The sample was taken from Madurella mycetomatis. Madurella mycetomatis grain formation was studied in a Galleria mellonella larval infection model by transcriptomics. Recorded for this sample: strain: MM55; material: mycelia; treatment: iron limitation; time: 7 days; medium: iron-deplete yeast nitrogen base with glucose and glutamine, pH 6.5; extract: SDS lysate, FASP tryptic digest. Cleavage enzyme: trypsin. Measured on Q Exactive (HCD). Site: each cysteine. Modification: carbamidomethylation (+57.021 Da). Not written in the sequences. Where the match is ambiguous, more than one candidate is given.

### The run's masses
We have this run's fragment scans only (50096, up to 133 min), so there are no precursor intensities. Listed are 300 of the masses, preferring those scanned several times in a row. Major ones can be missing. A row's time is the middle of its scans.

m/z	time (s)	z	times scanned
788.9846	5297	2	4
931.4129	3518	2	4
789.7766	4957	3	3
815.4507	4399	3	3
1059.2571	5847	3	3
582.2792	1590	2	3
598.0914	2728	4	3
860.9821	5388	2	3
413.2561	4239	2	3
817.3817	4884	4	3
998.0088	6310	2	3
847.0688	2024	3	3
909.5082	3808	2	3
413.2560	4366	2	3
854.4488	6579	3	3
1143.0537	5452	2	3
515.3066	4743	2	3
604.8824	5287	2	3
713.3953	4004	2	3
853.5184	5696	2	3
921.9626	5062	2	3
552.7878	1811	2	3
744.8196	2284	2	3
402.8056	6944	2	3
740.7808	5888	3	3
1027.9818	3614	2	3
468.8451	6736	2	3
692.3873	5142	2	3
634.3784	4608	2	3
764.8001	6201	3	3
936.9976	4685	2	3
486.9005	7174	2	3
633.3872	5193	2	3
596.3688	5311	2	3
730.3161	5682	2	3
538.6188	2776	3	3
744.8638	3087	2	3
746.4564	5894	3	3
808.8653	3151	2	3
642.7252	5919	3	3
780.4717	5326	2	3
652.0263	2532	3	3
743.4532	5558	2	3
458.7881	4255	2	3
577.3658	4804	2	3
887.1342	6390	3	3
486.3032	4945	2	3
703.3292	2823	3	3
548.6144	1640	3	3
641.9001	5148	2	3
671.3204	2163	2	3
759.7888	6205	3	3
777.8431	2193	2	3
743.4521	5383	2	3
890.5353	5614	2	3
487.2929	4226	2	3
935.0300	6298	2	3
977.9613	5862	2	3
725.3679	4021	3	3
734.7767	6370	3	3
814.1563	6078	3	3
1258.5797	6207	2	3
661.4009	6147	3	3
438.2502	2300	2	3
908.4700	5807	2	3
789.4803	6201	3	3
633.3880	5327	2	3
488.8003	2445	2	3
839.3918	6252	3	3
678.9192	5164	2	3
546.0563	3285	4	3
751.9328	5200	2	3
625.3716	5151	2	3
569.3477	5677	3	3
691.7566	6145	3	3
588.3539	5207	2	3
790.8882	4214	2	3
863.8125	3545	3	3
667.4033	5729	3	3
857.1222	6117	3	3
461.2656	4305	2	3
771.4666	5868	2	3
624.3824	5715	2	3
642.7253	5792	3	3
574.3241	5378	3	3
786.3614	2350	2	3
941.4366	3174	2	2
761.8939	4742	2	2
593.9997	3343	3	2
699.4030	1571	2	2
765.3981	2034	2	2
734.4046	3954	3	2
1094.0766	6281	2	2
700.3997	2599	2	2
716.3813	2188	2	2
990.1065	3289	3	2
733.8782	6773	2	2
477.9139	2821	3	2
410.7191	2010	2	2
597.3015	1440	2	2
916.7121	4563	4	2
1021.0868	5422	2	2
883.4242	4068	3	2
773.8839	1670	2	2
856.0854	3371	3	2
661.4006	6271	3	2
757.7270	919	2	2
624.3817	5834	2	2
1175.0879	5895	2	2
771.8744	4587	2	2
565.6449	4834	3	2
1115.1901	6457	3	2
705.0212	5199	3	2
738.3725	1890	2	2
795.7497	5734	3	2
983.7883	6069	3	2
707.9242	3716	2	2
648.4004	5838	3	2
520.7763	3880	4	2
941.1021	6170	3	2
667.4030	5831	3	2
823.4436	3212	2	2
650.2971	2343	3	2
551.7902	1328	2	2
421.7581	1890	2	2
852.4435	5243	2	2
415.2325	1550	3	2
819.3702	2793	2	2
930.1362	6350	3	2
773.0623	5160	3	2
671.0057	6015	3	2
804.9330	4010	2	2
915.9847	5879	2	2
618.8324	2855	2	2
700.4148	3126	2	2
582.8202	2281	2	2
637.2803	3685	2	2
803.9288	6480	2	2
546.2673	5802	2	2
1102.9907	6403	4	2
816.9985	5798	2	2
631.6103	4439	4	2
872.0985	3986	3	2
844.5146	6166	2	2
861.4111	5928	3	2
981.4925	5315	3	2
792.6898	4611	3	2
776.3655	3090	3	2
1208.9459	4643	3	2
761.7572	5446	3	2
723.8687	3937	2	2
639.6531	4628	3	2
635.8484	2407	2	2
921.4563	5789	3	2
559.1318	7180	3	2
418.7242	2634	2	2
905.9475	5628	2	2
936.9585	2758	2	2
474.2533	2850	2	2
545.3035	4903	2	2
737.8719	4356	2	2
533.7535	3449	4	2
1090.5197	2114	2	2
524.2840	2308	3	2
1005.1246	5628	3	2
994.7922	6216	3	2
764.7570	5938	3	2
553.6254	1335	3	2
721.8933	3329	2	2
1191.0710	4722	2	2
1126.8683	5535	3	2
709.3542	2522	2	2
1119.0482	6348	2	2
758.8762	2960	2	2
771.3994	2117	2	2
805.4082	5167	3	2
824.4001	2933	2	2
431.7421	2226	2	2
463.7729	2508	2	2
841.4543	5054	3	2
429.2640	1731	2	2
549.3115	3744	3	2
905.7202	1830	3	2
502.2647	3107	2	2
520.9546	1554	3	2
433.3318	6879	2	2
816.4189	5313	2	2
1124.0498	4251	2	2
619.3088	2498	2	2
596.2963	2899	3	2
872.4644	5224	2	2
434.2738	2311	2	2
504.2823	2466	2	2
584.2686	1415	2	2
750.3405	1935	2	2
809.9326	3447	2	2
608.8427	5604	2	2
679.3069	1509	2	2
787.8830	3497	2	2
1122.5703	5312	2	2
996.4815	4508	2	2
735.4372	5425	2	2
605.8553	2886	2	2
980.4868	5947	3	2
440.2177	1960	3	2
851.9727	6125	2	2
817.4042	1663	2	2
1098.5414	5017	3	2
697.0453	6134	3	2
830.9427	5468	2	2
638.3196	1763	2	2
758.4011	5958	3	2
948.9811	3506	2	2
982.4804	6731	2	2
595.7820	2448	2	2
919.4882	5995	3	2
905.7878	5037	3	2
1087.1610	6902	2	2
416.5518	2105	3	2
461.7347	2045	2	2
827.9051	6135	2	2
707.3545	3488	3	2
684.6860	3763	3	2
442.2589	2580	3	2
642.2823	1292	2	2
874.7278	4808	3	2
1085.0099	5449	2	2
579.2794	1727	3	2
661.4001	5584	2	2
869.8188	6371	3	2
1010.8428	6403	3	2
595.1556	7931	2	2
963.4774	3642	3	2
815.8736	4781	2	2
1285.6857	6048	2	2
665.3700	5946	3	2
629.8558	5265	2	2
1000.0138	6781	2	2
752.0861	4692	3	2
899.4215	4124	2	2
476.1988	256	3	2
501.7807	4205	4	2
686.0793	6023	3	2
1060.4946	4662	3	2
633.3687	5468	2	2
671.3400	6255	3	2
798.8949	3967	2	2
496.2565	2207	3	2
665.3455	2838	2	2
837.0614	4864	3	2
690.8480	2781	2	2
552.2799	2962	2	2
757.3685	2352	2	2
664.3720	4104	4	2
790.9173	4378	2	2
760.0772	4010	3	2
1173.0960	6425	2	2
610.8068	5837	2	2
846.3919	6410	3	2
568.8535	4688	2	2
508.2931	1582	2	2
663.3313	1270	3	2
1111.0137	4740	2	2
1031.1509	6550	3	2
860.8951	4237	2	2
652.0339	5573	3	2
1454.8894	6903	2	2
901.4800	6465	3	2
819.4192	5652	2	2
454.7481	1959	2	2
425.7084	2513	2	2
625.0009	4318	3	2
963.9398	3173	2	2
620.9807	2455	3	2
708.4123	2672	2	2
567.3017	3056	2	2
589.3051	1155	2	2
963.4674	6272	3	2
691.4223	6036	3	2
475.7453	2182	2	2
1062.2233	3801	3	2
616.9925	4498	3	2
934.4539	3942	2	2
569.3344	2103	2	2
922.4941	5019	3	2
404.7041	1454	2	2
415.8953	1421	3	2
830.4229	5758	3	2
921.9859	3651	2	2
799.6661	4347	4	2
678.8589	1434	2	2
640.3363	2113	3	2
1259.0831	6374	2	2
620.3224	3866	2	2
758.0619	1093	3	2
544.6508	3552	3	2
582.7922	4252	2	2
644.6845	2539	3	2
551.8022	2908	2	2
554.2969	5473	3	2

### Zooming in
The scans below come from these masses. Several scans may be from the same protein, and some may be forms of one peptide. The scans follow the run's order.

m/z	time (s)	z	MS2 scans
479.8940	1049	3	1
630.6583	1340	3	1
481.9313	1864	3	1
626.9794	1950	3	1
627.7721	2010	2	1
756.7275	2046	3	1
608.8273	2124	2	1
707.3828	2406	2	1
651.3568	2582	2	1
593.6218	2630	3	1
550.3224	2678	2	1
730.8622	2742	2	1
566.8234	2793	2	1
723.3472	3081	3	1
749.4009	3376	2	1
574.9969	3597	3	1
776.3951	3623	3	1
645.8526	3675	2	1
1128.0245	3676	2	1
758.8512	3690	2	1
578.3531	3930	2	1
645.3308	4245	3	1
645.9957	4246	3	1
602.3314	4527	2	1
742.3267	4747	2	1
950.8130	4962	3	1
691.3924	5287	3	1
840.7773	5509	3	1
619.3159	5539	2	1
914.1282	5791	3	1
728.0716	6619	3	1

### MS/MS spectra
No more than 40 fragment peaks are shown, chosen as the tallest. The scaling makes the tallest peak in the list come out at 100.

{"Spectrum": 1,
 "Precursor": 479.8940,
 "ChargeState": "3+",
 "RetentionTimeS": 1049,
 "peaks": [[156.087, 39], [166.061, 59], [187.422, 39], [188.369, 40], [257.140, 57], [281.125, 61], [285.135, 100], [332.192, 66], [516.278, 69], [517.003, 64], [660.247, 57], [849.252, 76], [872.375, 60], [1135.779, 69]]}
Candidate peptides:
  FHAEHYHPSNAK (prob. 75%)
Source protein: Presequence protease, mitochondrial (MMYC01_205853, A0A175W4L1), if the peptide is right
Fragment ions:
  257.14 a2
  285.14 b2
  332.19 y3
  516.28 y5

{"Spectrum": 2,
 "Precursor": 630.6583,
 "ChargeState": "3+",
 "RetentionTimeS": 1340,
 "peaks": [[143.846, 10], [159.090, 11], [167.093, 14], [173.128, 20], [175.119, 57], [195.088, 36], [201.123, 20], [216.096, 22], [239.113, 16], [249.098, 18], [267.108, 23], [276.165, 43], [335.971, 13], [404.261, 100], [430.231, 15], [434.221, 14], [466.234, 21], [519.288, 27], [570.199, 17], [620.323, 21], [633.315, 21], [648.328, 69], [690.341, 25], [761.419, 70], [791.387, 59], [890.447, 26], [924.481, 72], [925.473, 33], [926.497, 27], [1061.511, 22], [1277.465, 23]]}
Candidate peptides:
  EHKELETVYLEDTRK (prob. 99%)
Source protein: Coatomer subunit beta (MMYC01_202697, A0A175W9Y7)
Fragment ions:
  173.13 internal-TV-CO
  201.12 internal-TV
  239.11 a2
  249.10 b2-H2O
  267.11 b2
  404.26 y3
  434.22 b7²⁺
  519.29 y4
  648.33 y5
  761.42 y6
  924.48 y7

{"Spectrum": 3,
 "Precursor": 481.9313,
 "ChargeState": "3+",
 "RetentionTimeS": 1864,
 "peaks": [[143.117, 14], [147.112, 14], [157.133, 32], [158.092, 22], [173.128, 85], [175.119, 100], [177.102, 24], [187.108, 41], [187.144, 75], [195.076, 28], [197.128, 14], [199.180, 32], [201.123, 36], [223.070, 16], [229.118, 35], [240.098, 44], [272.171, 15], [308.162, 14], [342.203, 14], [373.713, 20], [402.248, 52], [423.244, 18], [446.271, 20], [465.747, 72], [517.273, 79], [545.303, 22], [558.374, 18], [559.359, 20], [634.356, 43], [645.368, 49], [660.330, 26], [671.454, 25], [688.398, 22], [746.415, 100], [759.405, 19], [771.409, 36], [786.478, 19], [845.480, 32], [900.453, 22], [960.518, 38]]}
Candidate peptides:
  EQLLDVTKDQVR (prob. 99%)
Source protein: Presequence protease, mitochondrial (MMYC01_205853, A0A175W4L1)
Fragment ions:
  158.09 y1-NH3
  175.12 y1
  240.10 b2-H2O
  342.20 internal-LLD
  373.71 y6²⁺
  402.25 y3
  423.24 y7²⁺
  517.27 y4
  645.37 y5
  746.42 y6
  845.48 y7
  960.52 y8

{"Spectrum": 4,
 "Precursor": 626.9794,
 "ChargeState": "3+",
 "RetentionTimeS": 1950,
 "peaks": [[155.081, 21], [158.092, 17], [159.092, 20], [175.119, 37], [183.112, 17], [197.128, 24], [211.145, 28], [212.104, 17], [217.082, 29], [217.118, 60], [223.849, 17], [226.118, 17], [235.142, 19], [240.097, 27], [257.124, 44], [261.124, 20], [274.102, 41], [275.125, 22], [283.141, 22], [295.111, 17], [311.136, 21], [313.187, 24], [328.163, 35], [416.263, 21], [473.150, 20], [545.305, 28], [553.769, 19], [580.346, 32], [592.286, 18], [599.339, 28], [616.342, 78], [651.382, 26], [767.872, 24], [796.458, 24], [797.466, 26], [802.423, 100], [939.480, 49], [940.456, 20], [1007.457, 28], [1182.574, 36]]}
Candidate peptides:
  AGQAQQINEHWAEQLR (prob. 99%)
Source protein: CCR4-Not complex 3'-5'-exoribonuclease subunit Ccr4 (MMYC01_201754, A0A175WCV6)
Fragment ions:
  158.09 y1-NH3
  159.09 immonium W
  175.12 y1
  240.10 b3-NH3
  257.12 b3
  311.14 b4-NH3
  328.16 b4
  416.26 y3
  545.31 y4
  616.34 y5
  767.87 y12-NH3²⁺
  802.42 y6
  939.48 y7
  940.46 b9
  1182.57 y9

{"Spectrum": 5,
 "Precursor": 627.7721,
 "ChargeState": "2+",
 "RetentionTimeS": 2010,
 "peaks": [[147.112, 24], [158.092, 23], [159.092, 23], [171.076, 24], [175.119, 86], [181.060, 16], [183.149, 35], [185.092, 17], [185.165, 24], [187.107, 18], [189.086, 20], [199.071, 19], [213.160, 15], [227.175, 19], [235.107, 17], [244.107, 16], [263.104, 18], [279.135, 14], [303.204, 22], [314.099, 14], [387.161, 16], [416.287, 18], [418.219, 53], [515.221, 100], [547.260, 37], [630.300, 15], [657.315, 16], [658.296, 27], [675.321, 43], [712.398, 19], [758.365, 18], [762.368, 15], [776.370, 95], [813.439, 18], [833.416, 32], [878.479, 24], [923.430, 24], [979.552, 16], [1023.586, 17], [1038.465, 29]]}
Candidate peptides:
  ESDFTQEGWR (prob. 99%)
Source protein: Presequence protease, mitochondrial (MMYC01_205853, A0A175W4L1)
Fragment ions:
  158.09 y1-NH3
  159.09 immonium W
  175.12 y1
  189.09 a2
  199.07 b2-H2O
  235.11 internal-DF-CO
  244.11 internal-GW
  263.10 internal-DF
  314.10 b3-H2O
  418.22 y3
  547.26 y4
  657.32 y5-H2O
  658.30 y5-NH3
  675.32 y5
  758.37 y6-H2O
  776.37 y6
  923.43 y7
  1038.47 y8

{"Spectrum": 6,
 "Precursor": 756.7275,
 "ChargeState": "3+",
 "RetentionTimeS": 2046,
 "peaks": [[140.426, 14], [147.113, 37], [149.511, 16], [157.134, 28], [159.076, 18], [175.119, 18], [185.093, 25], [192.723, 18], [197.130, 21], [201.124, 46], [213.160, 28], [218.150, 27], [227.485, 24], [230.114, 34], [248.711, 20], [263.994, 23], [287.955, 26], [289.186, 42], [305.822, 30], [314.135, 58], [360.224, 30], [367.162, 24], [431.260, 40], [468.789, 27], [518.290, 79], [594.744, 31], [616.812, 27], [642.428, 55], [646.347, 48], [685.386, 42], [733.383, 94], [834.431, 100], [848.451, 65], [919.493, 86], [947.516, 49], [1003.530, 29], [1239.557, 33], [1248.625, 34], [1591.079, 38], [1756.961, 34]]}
Candidate peptides:
  KVLADGTYATETALTSQSAAAAK (prob. 99%)
Source protein: Coatomer subunit beta (MMYC01_202697, A0A175W9Y7)
Fragment ions:
  147.11 y1
  159.08 internal-GT
  201.12 y2-NH3
  213.16 internal-VL
  218.15 y2
  230.11 internal-SAA
  289.19 y3
  360.22 y4
  431.26 y5
  518.29 y6
  616.81 b12-H2O²⁺
  646.35 y7
  685.39 b7
  733.38 y8
  834.43 y9
  848.45 b8
  919.49 b9
  947.52 y10

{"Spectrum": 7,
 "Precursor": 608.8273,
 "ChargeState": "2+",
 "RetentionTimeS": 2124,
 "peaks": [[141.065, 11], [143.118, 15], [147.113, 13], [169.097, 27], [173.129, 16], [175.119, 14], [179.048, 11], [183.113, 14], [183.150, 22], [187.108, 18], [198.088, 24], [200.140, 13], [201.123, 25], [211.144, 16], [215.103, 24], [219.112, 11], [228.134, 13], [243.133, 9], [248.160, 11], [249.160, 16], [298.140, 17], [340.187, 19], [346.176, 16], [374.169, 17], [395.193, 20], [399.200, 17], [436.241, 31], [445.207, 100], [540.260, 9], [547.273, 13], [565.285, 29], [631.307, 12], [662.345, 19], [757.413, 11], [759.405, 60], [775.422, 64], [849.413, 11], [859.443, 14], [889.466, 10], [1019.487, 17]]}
Candidate peptides:
  VDLNPIESTTK (prob. 99%)
Source protein: Mannan polymerase II complex ANP1 subunit (MMYC01_201121, A0A175WE66)
Fragment ions:
  147.11 y1
  187.11 a2
  215.10 b2
  248.16 y2
  340.19 internal-PIE
  436.24 y4
  547.27 y5-H2O
  565.29 y5
  757.41 y7-H2O
  775.42 y7
  889.47 y8

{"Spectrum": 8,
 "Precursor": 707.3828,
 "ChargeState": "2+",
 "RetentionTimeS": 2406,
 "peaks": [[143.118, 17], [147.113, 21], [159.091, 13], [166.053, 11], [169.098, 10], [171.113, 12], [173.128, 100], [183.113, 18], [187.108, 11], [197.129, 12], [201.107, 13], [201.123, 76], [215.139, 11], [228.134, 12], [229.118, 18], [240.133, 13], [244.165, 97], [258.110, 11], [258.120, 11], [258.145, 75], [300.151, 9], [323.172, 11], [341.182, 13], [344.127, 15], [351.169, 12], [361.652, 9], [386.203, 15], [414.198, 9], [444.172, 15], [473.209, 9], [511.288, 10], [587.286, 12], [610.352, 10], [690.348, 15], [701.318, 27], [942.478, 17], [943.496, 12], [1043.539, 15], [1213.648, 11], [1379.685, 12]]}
Candidate peptides:
  SIGLTGVQEADVPK (prob. 90%)
Source protein: Presequence protease, mitochondrial (MMYC01_205853, A0A175W4L1)
Fragment ions:
  143.12 internal-IG-CO
  147.11 y1
  171.11 internal-IG
  173.13 a2
  183.11 b2-H2O
  197.13 internal-VP
  201.12 b2
  215.14 internal-LT
  228.13 internal-VQ
  240.13 b3-H2O
  244.17 y2
  258.11 internal-QE
  258.15 b3
  386.20 internal-TGVQ
  414.20 internal-GVQE
  444.17 internal-QEAD
  511.29 b6-H2O
  610.35 b7-H2O
  1043.54 y10
  1213.65 y12

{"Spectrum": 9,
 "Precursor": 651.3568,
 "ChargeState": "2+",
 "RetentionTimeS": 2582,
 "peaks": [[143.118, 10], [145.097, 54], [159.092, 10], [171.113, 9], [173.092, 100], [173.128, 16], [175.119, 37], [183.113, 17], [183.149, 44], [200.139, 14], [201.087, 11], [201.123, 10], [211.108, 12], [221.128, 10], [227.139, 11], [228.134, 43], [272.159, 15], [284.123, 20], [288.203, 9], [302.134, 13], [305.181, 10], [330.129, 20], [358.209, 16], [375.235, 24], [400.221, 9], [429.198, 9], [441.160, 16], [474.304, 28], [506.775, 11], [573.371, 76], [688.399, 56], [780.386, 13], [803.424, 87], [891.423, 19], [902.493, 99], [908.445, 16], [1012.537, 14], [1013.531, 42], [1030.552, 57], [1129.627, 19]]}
Candidate peptides:
  TAVQVDDVVSIR (prob. 99%)
Source protein: Coatomer subunit beta (MMYC01_202697, A0A175W9Y7)
Fragment ions:
  143.12 internal-AV-CO
  145.10 a2
  171.11 internal-AV
  173.09 b2
  173.13 internal-SI-CO
  175.12 y1
  183.11 internal-SI-H2O
  200.14 internal-VQ-CO
  201.12 internal-SI
  228.13 internal-VQ
  272.16 b3
  288.20 y2
  330.13 internal-VDD
  358.21 y3-NH3
  375.24 y3
  400.22 b4
  429.20 internal-VDDV
  474.30 y4
  506.78 y9-H2O²⁺
  573.37 y5
  688.40 y6
  803.42 y7
  902.49 y8
  1012.54 y9-H2O
  1013.53 y9-NH3
  1030.55 y9
  1129.63 y10

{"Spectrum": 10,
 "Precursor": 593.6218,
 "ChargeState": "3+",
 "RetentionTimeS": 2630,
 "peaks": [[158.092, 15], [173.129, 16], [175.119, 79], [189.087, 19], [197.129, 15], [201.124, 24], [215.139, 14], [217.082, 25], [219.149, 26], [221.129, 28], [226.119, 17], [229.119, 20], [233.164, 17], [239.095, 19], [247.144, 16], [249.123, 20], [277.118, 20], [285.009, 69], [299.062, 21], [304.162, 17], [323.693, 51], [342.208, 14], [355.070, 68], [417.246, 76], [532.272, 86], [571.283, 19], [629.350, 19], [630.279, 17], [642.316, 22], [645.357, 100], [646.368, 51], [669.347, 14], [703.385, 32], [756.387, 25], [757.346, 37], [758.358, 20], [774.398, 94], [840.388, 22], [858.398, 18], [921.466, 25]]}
Candidate peptides:
  KNVGDGADTFELDLER (prob. 99%)
Source protein: Coatomer subunit beta (MMYC01_202697, A0A175W9Y7)
Fragment ions:
  158.09 y1-NH3
  175.12 y1
  189.09 internal-DT-CO
  201.12 internal-LD-CO
  217.08 internal-DT
  226.12 b2-NH3
  229.12 internal-LD
  249.12 b5-NH3²⁺
  277.12 internal-FE
  304.16 y2
  417.25 y3
  532.27 y4
  571.28 b6
  642.32 b7
  645.36 y5
  756.39 y6-H2O
  757.35 b8
  774.40 y6
  840.39 b9-H2O
  858.40 b9
  921.47 y7

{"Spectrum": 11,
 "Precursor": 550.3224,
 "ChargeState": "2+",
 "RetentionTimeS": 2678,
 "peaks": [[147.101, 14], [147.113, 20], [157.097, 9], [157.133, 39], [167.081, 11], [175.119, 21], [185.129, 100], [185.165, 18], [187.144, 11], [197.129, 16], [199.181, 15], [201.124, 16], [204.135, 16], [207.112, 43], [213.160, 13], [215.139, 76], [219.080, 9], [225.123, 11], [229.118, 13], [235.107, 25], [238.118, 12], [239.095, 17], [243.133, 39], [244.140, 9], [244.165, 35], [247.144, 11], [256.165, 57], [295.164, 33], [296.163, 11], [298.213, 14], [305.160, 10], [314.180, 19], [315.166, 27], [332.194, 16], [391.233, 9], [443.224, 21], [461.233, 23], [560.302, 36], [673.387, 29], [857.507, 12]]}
Candidate peptides:
  ELALLVEQGK (prob. 99%)
Source protein: Presequence protease, mitochondrial (MMYC01_205853, A0A175W4L1)
Fragment ions:
  147.11 y1
  204.14 y2
  215.14 a2
  225.12 b2-H2O
  243.13 b2
  296.16 b3-H2O
  298.21 internal-LAL
  314.18 y3-H2O
  315.17 y3-NH3
  332.19 y3
  443.22 y4-H2O
  461.23 y4
  560.30 y5
  673.39 y6
  857.51 y8

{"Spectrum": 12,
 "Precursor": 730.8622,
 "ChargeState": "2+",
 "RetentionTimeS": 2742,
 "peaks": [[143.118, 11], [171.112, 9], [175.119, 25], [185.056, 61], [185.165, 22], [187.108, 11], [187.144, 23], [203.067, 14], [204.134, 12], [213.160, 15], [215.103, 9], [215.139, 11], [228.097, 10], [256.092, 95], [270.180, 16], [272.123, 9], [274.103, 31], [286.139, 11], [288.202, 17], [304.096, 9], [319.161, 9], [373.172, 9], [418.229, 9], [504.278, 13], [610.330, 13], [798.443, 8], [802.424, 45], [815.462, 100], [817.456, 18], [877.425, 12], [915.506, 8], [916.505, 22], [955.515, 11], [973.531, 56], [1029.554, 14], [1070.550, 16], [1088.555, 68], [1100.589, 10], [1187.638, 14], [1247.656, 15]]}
Candidate peptides:
  DSAVDGTPTLSELR (prob. 99%)
Source protein: Coatomer subunit beta (MMYC01_202697, A0A175W9Y7)
Fragment ions:
  143.12 internal-AV-CO
  171.11 internal-AV
  175.12 y1
  185.06 b2-H2O
  187.11 internal-VD-CO
  187.14 internal-TL-CO
  203.07 b2
  215.10 internal-VD
  215.14 internal-TL
  256.09 b3-H2O
  272.12 internal-VDG
  274.10 b3
  286.14 internal-AVD
  288.20 y2
  373.17 b4
  504.28 y4
  798.44 y7-NH3
  815.46 y7
  916.51 y8
  955.52 y9-H2O
  973.53 y9
  1070.55 y10-H2O
  1088.56 y10
Likely interfering peptide: VLGVDVSSGVEVDGK, 2+, precursor 730.39. Ions: y2 204.13, b2 213.16, b3 270.18, y3 319.16, y4 418.23, y9 877.43

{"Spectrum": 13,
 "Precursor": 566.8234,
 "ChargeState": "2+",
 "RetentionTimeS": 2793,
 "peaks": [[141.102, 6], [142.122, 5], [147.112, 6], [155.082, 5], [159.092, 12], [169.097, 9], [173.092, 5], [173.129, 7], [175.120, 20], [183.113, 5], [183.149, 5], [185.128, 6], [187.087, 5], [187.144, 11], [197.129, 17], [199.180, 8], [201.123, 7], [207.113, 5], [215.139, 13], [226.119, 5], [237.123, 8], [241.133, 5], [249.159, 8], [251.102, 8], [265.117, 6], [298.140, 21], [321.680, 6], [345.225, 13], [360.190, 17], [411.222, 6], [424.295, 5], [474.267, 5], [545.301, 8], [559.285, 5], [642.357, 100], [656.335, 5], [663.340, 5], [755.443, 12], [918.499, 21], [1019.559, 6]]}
Candidate peptides:
  LTYLPAEIGR (prob. 99%)
Source protein: CCR4-Not complex 3'-5'-exoribonuclease subunit Ccr4 (MMYC01_201754, A0A175WCV6)
Fragment ions:
  141.10 internal-PA-CO
  169.10 internal-PA
  175.12 y1
  187.14 a2
  197.13 b2-H2O
  215.14 b2
  237.12 internal-TY-CO
  265.12 internal-TY
  298.14 internal-PAE
  321.68 y6²⁺
  345.23 y3
  360.19 b3-H2O
  411.22 internal-LPAE
  474.27 y4
  545.30 y5
  642.36 y6
  755.44 y7
  918.50 y8
  1019.56 y9

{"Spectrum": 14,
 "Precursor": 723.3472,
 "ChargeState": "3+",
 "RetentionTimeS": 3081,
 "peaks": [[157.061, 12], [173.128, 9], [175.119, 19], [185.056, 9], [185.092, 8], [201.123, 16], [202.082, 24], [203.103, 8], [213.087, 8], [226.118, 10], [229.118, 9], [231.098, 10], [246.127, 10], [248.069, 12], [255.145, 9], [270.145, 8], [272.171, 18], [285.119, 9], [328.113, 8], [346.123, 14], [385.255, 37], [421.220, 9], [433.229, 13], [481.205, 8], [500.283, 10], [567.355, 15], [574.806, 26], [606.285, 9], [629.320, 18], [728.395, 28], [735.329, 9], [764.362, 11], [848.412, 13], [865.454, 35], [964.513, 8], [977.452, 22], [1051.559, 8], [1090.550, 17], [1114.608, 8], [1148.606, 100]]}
Candidate peptides:
  SNTEDLSCLPSVHVEDIPR (prob. 99%)
Source protein: Presequence protease, mitochondrial (MMYC01_205853, A0A175W4L1)
Fragment ions:
  173.13 internal-LS-CO
  175.12 y1
  185.06 b2-NH3
  185.09 internal-PS
  201.12 internal-LS
  202.08 b2
  203.10 internal-TE-CO
  213.09 internal-TE-H2O
  229.12 internal-DL
  231.10 internal-TE
  248.07 internal-SC
  255.15 y2-NH3
  272.17 y2
  285.12 b3-H2O
  328.11 internal-TED-H2O
  346.12 internal-TED
  385.26 y3
  421.22 internal-PSVH
  433.23 y7²⁺
  481.21 internal-HVED
  500.28 y4
  574.81 y10²⁺
  629.32 y5
  728.40 y6
  865.45 y7
  964.51 y8
  1051.56 y9
  1148.61 y10
Likely interfering peptide: GSVILELESQTDR, 2+, precursor 723.88. Ions: y5 606.29, y6 735.33, y7 848.41, y8 977.45

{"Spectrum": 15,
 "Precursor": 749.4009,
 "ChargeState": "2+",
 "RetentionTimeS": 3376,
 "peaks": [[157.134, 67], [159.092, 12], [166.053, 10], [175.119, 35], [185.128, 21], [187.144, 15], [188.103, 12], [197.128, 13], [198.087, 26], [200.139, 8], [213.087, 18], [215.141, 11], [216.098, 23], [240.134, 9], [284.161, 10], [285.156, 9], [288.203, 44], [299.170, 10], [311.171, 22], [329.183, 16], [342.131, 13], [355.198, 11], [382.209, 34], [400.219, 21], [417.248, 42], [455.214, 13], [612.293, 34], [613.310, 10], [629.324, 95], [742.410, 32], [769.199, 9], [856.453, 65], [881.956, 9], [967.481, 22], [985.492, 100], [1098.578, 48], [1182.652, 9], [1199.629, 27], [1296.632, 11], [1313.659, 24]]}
Candidate peptides:
  AINTLENLPDELR (prob. 99%)
Source protein: Presequence protease, mitochondrial (MMYC01_205853, A0A175W4L1)
Fragment ions:
  157.13 a2
  175.12 y1
  185.13 b2
  187.14 internal-TL-CO
  188.10 internal-NT-CO
  197.13 internal-TL-H2O
  198.09 internal-NT-H2O
  213.09 internal-PD
  215.14 internal-TL
  216.10 internal-NT
  288.20 y2
  299.17 b3
  311.17 internal-INT-H2O
  329.18 internal-INT
  342.13 internal-PDE
  382.21 b4-H2O
  400.22 b4
  417.25 y3
  455.21 internal-LPDE
  612.29 y5-NH3
  629.32 y5
  742.41 y6
  856.45 y7
  967.48 y8-H2O
  985.49 y8
  1098.58 y9
  1199.63 y10
  1296.63 y11-NH3
  1313.66 y11

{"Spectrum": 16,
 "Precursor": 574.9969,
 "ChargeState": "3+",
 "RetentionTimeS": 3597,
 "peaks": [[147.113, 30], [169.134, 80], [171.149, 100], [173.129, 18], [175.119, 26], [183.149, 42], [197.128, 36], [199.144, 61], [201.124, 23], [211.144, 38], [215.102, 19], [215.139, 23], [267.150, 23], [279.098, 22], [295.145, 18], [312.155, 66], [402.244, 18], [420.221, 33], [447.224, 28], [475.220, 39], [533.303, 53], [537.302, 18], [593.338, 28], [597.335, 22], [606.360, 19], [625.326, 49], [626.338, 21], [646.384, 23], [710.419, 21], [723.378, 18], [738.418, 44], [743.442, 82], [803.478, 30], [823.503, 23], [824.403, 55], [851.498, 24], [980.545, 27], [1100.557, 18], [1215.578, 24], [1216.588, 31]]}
Candidate peptides:
  LREPELLEPLLSSAR (prob. 99%)
Source protein: Coatomer subunit beta (MMYC01_202697, A0A175W9Y7)
Fragment ions:
  175.12 y1
  420.22 y4
  533.30 y5
  537.30 y14³⁺
  597.34 a5
  625.33 b5
  646.38 y6
  710.42 a6
  738.42 b6
  743.44 y7
  823.50 a7
  851.50 b7
  980.55 b8

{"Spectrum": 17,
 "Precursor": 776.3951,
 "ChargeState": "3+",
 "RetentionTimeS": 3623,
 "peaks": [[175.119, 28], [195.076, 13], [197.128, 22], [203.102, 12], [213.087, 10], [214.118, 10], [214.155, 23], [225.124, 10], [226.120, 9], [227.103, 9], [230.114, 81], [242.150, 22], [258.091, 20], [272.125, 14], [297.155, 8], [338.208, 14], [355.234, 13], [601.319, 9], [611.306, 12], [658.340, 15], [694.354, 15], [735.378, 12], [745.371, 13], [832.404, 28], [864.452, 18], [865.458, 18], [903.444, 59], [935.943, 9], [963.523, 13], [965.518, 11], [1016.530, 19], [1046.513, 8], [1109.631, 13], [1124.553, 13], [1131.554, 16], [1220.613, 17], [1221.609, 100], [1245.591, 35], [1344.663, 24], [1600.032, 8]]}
Candidate peptides:
  QLLQASADGVVNDIASSGHAFAR (prob. 99%)
Source protein: Presequence protease, mitochondrial (MMYC01_205853, A0A175W4L1)
Fragment ions:
  175.12 y1
  214.12 internal-VN
  214.16 a2
  225.12 b2-NH3
  242.15 b2
  272.13 internal-DGV
  338.21 b3-NH3
  355.23 b3
  601.32 y5
  658.34 y6
  745.37 y7
  832.40 y8
  903.44 y9
  1016.53 y10
  1131.55 y11
  1245.59 y12
  1344.66 y13
Likely interfering peptide: TQVPCVGISFGIDR, 2+, precursor 774.90. Ions: b2 230.11, y6 694.35, y8 864.45, y9 963.52, y11 1220.61

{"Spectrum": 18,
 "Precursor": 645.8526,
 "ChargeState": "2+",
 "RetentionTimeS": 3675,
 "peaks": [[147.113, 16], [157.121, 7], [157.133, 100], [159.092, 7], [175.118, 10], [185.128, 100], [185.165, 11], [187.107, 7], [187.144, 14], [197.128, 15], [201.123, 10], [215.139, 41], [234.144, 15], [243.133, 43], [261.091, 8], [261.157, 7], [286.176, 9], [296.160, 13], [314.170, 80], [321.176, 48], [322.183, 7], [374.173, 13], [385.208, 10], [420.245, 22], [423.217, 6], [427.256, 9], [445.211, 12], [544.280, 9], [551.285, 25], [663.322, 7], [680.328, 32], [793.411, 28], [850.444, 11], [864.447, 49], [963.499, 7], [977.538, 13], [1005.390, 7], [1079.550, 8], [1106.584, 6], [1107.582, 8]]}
Candidate peptides:
  ALEIALEMVSSK (prob. 99%)
Source protein: Coatomer subunit beta (MMYC01_202697, A0A175W9Y7)
Fragment ions:
  147.11 y1
  157.13 a2
  185.13 b2
  187.11 internal-VS
  215.14 internal-LE-CO
  234.14 y2
  243.13 internal-LE
  261.09 internal-EM
  286.18 a3
  296.16 b3-H2O
  314.17 b3
  321.18 y3
  374.17 internal-LEM
  420.25 y4
  427.26 b4
  445.21 internal-ALEM
  551.29 y5
  680.33 y6
  793.41 y7
  864.45 y8
  977.54 y9
  1106.58 y10
  1107.58 y10 isotope

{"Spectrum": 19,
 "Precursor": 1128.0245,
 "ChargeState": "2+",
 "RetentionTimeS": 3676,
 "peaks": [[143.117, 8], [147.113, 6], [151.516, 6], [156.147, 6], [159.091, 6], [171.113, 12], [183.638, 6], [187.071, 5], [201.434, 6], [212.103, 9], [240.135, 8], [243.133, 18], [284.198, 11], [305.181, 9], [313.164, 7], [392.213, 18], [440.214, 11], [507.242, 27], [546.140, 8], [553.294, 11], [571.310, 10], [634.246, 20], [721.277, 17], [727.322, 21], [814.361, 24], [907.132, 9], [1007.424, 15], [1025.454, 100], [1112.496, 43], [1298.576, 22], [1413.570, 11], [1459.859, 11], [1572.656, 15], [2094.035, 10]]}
Candidate peptides:
  GLIETGLGTDWSPNSGYDSSAK (prob. 99%)
Source protein: Presequence protease, mitochondrial (MMYC01_205853, A0A175W4L1)
Fragment ions:
  143.12 a2
  147.11 y1
  159.09 immonium W
  171.11 b2
  212.10 internal-PN
  243.13 internal-IE
  284.20 b3
  305.18 y3
  392.21 y4
  507.24 y5
  553.29 b6-H2O
  571.31 b6
  634.25 internal-PNSGYD
  727.32 y7
  814.36 y8
  1007.42 y10-H2O
  1025.45 y10
  1112.50 y11
  1298.58 y12
  1413.57 y13

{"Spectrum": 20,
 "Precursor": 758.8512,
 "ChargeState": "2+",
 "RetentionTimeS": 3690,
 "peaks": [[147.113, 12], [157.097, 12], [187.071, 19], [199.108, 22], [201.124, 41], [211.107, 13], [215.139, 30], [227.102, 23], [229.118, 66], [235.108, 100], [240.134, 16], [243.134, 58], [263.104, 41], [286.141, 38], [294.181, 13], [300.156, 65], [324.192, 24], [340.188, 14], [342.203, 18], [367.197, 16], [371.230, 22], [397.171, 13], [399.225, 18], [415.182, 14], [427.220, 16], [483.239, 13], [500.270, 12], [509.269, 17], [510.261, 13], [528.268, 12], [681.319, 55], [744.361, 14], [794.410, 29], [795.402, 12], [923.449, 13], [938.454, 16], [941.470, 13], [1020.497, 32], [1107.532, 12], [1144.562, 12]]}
Candidate peptides:
  DFFSPELAQDGYK (prob. 99%)
Source protein: CCR4-Not complex 3'-5'-exoribonuclease subunit Ccr4 (MMYC01_201754, A0A175WCV6)
Fragment ions:
  147.11 y1
  235.11 a2
  263.10 b2
  340.19 internal-PEL
  367.20 y3
  427.22 internal-SPEL
  681.32 y6
  794.41 y7
  923.45 y8
  1020.50 y9
  1107.53 y10

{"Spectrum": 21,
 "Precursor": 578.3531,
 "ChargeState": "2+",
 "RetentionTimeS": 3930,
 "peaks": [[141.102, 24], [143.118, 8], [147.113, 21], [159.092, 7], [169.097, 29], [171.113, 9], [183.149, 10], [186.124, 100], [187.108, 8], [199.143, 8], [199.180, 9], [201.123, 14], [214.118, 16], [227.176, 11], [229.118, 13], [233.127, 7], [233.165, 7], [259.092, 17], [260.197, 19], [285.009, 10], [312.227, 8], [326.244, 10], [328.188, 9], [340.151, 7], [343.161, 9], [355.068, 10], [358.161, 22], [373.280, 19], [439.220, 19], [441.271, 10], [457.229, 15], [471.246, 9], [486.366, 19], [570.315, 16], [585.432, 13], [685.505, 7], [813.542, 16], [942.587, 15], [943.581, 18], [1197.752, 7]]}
Candidate peptides:
  NVEEVVLLLK (prob. 99%)
Source protein: Coatomer subunit beta (MMYC01_202697, A0A175W9Y7)
Fragment ions:
  147.11 y1
  186.12 a2
  199.14 internal-VV
  199.18 internal-LL-CO
  201.12 internal-VE-CO
  214.12 b2
  227.18 internal-LL
  229.12 internal-VE
  259.09 internal-EE
  260.20 y2
  312.23 internal-VVL
  326.24 internal-VLL
  328.19 internal-EVV
  340.15 internal-VEE-H2O
  343.16 b3
  358.16 internal-VEE
  373.28 y3
  441.27 internal-EVVL
  457.23 internal-VEEV
  486.37 y4
  585.43 y5
  813.54 y7
  942.59 y8

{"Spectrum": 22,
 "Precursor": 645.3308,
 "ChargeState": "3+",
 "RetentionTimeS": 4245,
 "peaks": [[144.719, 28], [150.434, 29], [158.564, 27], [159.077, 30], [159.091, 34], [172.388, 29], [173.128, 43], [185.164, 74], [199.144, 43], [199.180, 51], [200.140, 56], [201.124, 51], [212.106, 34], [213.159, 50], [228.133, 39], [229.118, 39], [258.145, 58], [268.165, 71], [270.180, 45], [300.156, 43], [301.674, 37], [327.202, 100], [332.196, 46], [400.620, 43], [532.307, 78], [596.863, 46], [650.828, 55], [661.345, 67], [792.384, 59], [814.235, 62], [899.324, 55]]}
Candidate peptides:
  IGVMGGEQLASVMETVGQK (prob. 90%)
Source protein: methylcrotonoyl-CoA carboxylase (MMYC01_202089, A0A175WAW2)
Fragment ions:
  258.15 y2-NH3
  270.18 b3
  332.20 y3
  532.31 y5
  661.35 y6
  792.38 y7

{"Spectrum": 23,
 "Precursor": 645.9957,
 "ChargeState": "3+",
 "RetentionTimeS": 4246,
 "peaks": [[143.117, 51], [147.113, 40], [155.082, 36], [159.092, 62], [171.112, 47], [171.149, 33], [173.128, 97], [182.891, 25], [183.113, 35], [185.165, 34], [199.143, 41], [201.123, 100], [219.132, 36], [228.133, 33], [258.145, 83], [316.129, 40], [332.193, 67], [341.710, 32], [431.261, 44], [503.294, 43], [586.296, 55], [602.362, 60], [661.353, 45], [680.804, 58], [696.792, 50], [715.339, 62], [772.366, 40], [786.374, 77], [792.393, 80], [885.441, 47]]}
Candidate peptides:
  IGVMGGEQLASVMETVGQK isolated at M+2 (prob. 90%)
Source protein: methylcrotonoyl-CoA carboxylase (MMYC01_202089, A0A175WAW2)
Fragment ions:
  143.12 a2
  147.11 y1
  171.11 b2
  258.15 y2-NH3
  332.19 y3
  431.26 y4
  661.35 y6
  772.37 b8
  792.39 y7
  885.44 b9

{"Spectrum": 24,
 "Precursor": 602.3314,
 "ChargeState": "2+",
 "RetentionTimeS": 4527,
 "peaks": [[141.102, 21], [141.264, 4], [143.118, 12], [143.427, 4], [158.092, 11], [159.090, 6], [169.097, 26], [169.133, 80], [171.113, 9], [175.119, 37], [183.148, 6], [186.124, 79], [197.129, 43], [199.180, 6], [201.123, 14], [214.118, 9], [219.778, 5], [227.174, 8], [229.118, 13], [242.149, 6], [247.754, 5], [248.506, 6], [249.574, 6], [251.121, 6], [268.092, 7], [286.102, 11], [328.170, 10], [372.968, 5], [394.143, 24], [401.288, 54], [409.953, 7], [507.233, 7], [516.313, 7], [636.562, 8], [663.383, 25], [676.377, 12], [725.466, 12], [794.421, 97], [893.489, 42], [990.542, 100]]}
Candidate peptides:
  NVPVMFDLLR (prob. 99%)
Source protein: Presequence protease, mitochondrial (MMYC01_205853, A0A175W4L1)
Fragment ions:
  158.09 y1-NH3
  169.13 internal-VP-CO
  175.12 y1
  186.12 a2
  197.13 internal-VP
  199.18 internal-LL-CO
  201.12 internal-DL-CO
  214.12 b2
  227.17 internal-LL
  229.12 internal-DL
  328.17 internal-PVM
  394.14 internal-MFD
  401.29 y3
  516.31 y4
  663.38 y5
  794.42 y6
  893.49 y7
  990.54 y8

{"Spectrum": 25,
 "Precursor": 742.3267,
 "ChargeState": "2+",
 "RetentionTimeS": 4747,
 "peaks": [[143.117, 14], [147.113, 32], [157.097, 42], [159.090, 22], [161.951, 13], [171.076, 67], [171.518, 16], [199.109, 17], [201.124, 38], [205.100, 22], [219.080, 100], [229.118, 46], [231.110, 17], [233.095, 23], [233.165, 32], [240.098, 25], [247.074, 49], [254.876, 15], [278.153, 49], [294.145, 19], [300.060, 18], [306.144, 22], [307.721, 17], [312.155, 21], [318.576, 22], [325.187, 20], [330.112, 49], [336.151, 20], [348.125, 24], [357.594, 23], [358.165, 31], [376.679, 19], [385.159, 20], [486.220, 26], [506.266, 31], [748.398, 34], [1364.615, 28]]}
Candidate peptides:
  DMTMEQLEDLMK (prob. 90%)
Source protein: Presequence protease, mitochondrial (MMYC01_205853, A0A175W4L1)
Fragment ions:
  147.11 y1
  219.08 a2
  247.07 b2
  278.15 y2
  330.11 b3-H2O
  348.13 b3
  486.22 internal-QLED
  506.27 y4
  748.40 y6

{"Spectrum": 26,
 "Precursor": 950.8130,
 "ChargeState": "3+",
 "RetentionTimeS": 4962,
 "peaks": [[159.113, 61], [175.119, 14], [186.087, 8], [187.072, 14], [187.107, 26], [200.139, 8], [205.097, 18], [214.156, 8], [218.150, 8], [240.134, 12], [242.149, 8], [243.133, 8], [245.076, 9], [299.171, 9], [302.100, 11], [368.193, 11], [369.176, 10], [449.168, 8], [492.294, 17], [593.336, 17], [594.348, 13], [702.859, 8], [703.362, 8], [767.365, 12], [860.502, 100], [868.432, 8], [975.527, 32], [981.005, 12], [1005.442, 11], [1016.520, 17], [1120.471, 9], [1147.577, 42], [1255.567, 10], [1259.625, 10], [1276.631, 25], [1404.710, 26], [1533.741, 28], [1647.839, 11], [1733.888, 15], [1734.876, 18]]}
Candidate peptides:
  SVFGEDALANLSIEKEGDDGPITGFLR (prob. 99%)
Source protein: Coatomer subunit beta (MMYC01_202697, A0A175W9Y7)
Fragment ions:
  159.11 a2
  175.12 y1
  186.09 internal-AN
  187.07 internal-GE
  187.11 b2
  205.10 internal-FG
  243.13 internal-IE
  245.08 internal-ED
  299.17 internal-LAN
  302.10 internal-GED
  449.17 internal-FGED
  492.29 y4
  593.34 y5
  702.86 y13²⁺
  703.36 y13²⁺ isotope
  860.50 y8
  975.53 y9
  981.01 y18²⁺
  1016.52 y19²⁺
  1147.58 y11
  1276.63 y12
  1404.71 y13
  1533.74 y14
  1733.89 y16

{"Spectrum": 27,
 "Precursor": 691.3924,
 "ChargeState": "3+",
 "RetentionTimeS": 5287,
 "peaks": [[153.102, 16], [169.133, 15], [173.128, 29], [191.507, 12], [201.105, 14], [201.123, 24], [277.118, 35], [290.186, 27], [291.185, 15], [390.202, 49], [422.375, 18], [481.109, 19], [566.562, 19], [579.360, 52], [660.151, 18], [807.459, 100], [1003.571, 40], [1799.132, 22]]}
Candidate peptides:
  SLVNTLLEQAPVPMPPIPR (prob. 60%)
Source protein: CCR4-Not complex 3'-5'-exoribonuclease subunit Ccr4 (MMYC01_201754, A0A175WCV6), if the peptide is right
Fragment ions:
  173.13 a2
  201.12 b2
  290.19 y5²⁺
  579.36 y5
  807.46 y7
  1003.57 y9

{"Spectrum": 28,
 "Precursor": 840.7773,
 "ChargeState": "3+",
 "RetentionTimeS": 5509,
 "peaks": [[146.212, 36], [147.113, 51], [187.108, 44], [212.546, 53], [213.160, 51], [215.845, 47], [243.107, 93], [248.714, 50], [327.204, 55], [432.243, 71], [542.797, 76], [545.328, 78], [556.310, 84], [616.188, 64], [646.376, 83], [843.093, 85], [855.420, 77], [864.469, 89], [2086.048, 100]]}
Candidate peptides:
  LVNQTTDTLQNLSVEFATLGDLK (prob. 90%)
Source protein: Coatomer subunit beta (MMYC01_202697, A0A175W9Y7)
Fragment ions:
  147.11 y1
  187.11 internal-SV
  213.16 b2
  243.11 internal-NQ
  327.20 b3
  432.24 y4
  545.33 y5
  556.31 b5
  646.38 y6
  855.42 b8-H2O
  864.47 y8

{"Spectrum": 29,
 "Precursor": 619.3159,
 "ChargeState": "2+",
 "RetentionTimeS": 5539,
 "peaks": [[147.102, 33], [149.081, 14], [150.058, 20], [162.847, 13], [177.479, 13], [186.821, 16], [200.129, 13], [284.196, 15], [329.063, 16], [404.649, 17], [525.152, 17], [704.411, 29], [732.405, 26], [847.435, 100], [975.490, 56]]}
Candidate peptides:
  SLRDFLDQLM (prob. 90%)
Source protein: Coatomer subunit beta (MMYC01_202697, A0A175W9Y7)
Fragment ions:
  150.06 y1
  704.41 a6
  732.41 b6
  847.44 b7
  975.49 b8

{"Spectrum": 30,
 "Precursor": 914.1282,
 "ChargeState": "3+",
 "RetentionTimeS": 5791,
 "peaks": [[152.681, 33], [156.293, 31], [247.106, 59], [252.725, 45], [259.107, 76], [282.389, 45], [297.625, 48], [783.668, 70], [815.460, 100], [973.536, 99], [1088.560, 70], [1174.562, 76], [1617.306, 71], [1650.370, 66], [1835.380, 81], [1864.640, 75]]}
Relative to scan 12, this peptide measures about 1279.65 Da heavier. Shared peaks include that scan's y7, y9 and y10.
Candidate peptides:
  [+42.0106]-SFLDNAYSLVKDSAVDGTPTLSELR (prob. 60%)
Source protein: Coatomer subunit beta (MMYC01_202697, A0A175W9Y7), if the peptide is right
Fragment ions:
  259.11 b2-H2O
  815.46 y7
  973.54 y9
  1088.56 y10

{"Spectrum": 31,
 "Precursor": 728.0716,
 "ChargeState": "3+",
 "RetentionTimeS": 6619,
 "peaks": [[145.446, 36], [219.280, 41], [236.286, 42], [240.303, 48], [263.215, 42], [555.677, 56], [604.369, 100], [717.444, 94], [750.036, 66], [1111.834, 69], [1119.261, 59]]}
Candidate peptides:
  QLILDGDYYLATVLAATLTK (prob. 60%)
Source protein: Coatomer subunit beta (MMYC01_202697, A0A175W9Y7), if the peptide is right
Fragment ions:
  604.37 y6
  717.44 y7

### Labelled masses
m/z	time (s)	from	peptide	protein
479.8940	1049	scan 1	FHAEHYHPSNAK (uncertain)	Presequence protease, mitochondrial (A0A175W4L1), if the peptide is right
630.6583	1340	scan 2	EHKELETVYLEDTRK	Coatomer subunit beta (A0A175W9Y7)
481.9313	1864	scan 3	EQLLDVTKDQVR	Presequence protease, mitochondrial (A0A175W4L1)
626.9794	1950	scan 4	AGQAQQINEHWAEQLR	CCR4-Not complex 3'-5'-exoribonuclease subunit Ccr4 (A0A175WCV6)
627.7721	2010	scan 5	ESDFTQEGWR	Presequence protease, mitochondrial (A0A175W4L1)
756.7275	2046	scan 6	KVLADGTYATETALTSQSAAAAK	Coatomer subunit beta (A0A175W9Y7)
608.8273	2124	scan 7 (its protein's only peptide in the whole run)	VDLNPIESTTK	Mannan polymerase II complex ANP1 subunit (A0A175WE66) (rests on one peptide)
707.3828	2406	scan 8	SIGLTGVQEADVPK	Presequence protease, mitochondrial (A0A175W4L1)
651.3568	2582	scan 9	TAVQVDDVVSIR	Coatomer subunit beta (A0A175W9Y7)
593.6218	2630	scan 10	KNVGDGADTFELDLER	Coatomer subunit beta (A0A175W9Y7)
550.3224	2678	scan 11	ELALLVEQGK	Presequence protease, mitochondrial (A0A175W4L1)
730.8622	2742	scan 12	DSAVDGTPTLSELR	Coatomer subunit beta (A0A175W9Y7)
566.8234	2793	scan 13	LTYLPAEIGR	CCR4-Not complex 3'-5'-exoribonuclease subunit Ccr4 (A0A175WCV6)
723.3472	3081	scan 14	SNTEDLSCLPSVHVEDIPR	Presequence protease, mitochondrial (A0A175W4L1)
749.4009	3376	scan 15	AINTLENLPDELR	Presequence protease, mitochondrial (A0A175W4L1)
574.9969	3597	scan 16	LREPELLEPLLSSAR	Coatomer subunit beta (A0A175W9Y7)
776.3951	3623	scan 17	QLLQASADGVVNDIASSGHAFAR	Presequence protease, mitochondrial (A0A175W4L1)
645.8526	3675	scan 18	ALEIALEMVSSK	Coatomer subunit beta (A0A175W9Y7)
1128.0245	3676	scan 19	GLIETGLGTDWSPNSGYDSSAK	Presequence protease, mitochondrial (A0A175W4L1)
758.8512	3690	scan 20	DFFSPELAQDGYK	CCR4-Not complex 3'-5'-exoribonuclease subunit Ccr4 (A0A175WCV6)
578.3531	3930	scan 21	NVEEVVLLLK	Coatomer subunit beta (A0A175W9Y7)
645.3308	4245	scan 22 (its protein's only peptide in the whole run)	IGVMGGEQLASVMETVGQK	methylcrotonoyl-CoA carboxylase (A0A175WAW2) (rests on one peptide)
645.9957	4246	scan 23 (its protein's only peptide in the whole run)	IGVMGGEQLASVMETVGQK isolated at M+2	methylcrotonoyl-CoA carboxylase (A0A175WAW2) (rests on one peptide)
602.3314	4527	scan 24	NVPVMFDLLR	Presequence protease, mitochondrial (A0A175W4L1)
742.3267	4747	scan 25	DMTMEQLEDLMK	Presequence protease, mitochondrial (A0A175W4L1)
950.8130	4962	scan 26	SVFGEDALANLSIEKEGDDGPITGFLR	Coatomer subunit beta (A0A175W9Y7)
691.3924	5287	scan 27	SLVNTLLEQAPVPMPPIPR (uncertain)	CCR4-Not complex 3'-5'-exoribonuclease subunit Ccr4 (A0A175WCV6), if the peptide is right
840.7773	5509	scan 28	LVNQTTDTLQNLSVEFATLGDLK	Coatomer subunit beta (A0A175W9Y7)
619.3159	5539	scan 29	SLRDFLDQLM	Coatomer subunit beta (A0A175W9Y7)
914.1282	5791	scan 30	[+42.0106]-SFLDNAYSLVKDSAVDGTPTLSELR (uncertain)	Coatomer subunit beta (A0A175W9Y7), if the peptide is right
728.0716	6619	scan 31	QLILDGDYYLATVLAATLTK (uncertain)	Coatomer subunit beta (A0A175W9Y7), if the peptide is right

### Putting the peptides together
- Scans 2, 6, 9, 10, 12, 16, 18, 21, 26, 28 and 29: 11 peptides of Coatomer subunit beta (MMYC01_202697, A0A175W9Y7). These scans cover residues 13-26, 126-140, 337-358, 520-542, 637-651, 675-686, 691-706, 754-776, 869-878 and 907-933 of its 958 residues. Scans 30 and 31 may belong here too.
- Scans 3, 5, 8, 11, 14, 15, 17, 19, 24 and 25: 10 peptides of Presequence protease, mitochondrial (MMYC01_205853, A0A175W4L1). These scans cover residues 154-163, 349-370, 375-388, 530-558, 590-602, 619-630, 666-675, 694-716 and 956-967 of its 1010 residues. Scan 1 may belong here too.
- Scans 4, 13 and 20: 3 peptides of CCR4-Not complex 3'-5'-exoribonuclease subunit Ccr4 (MMYC01_201754, A0A175WCV6). These scans cover residues 153-168, 268-277 and 445-457 of its 764 residues. Scan 27 may belong here too.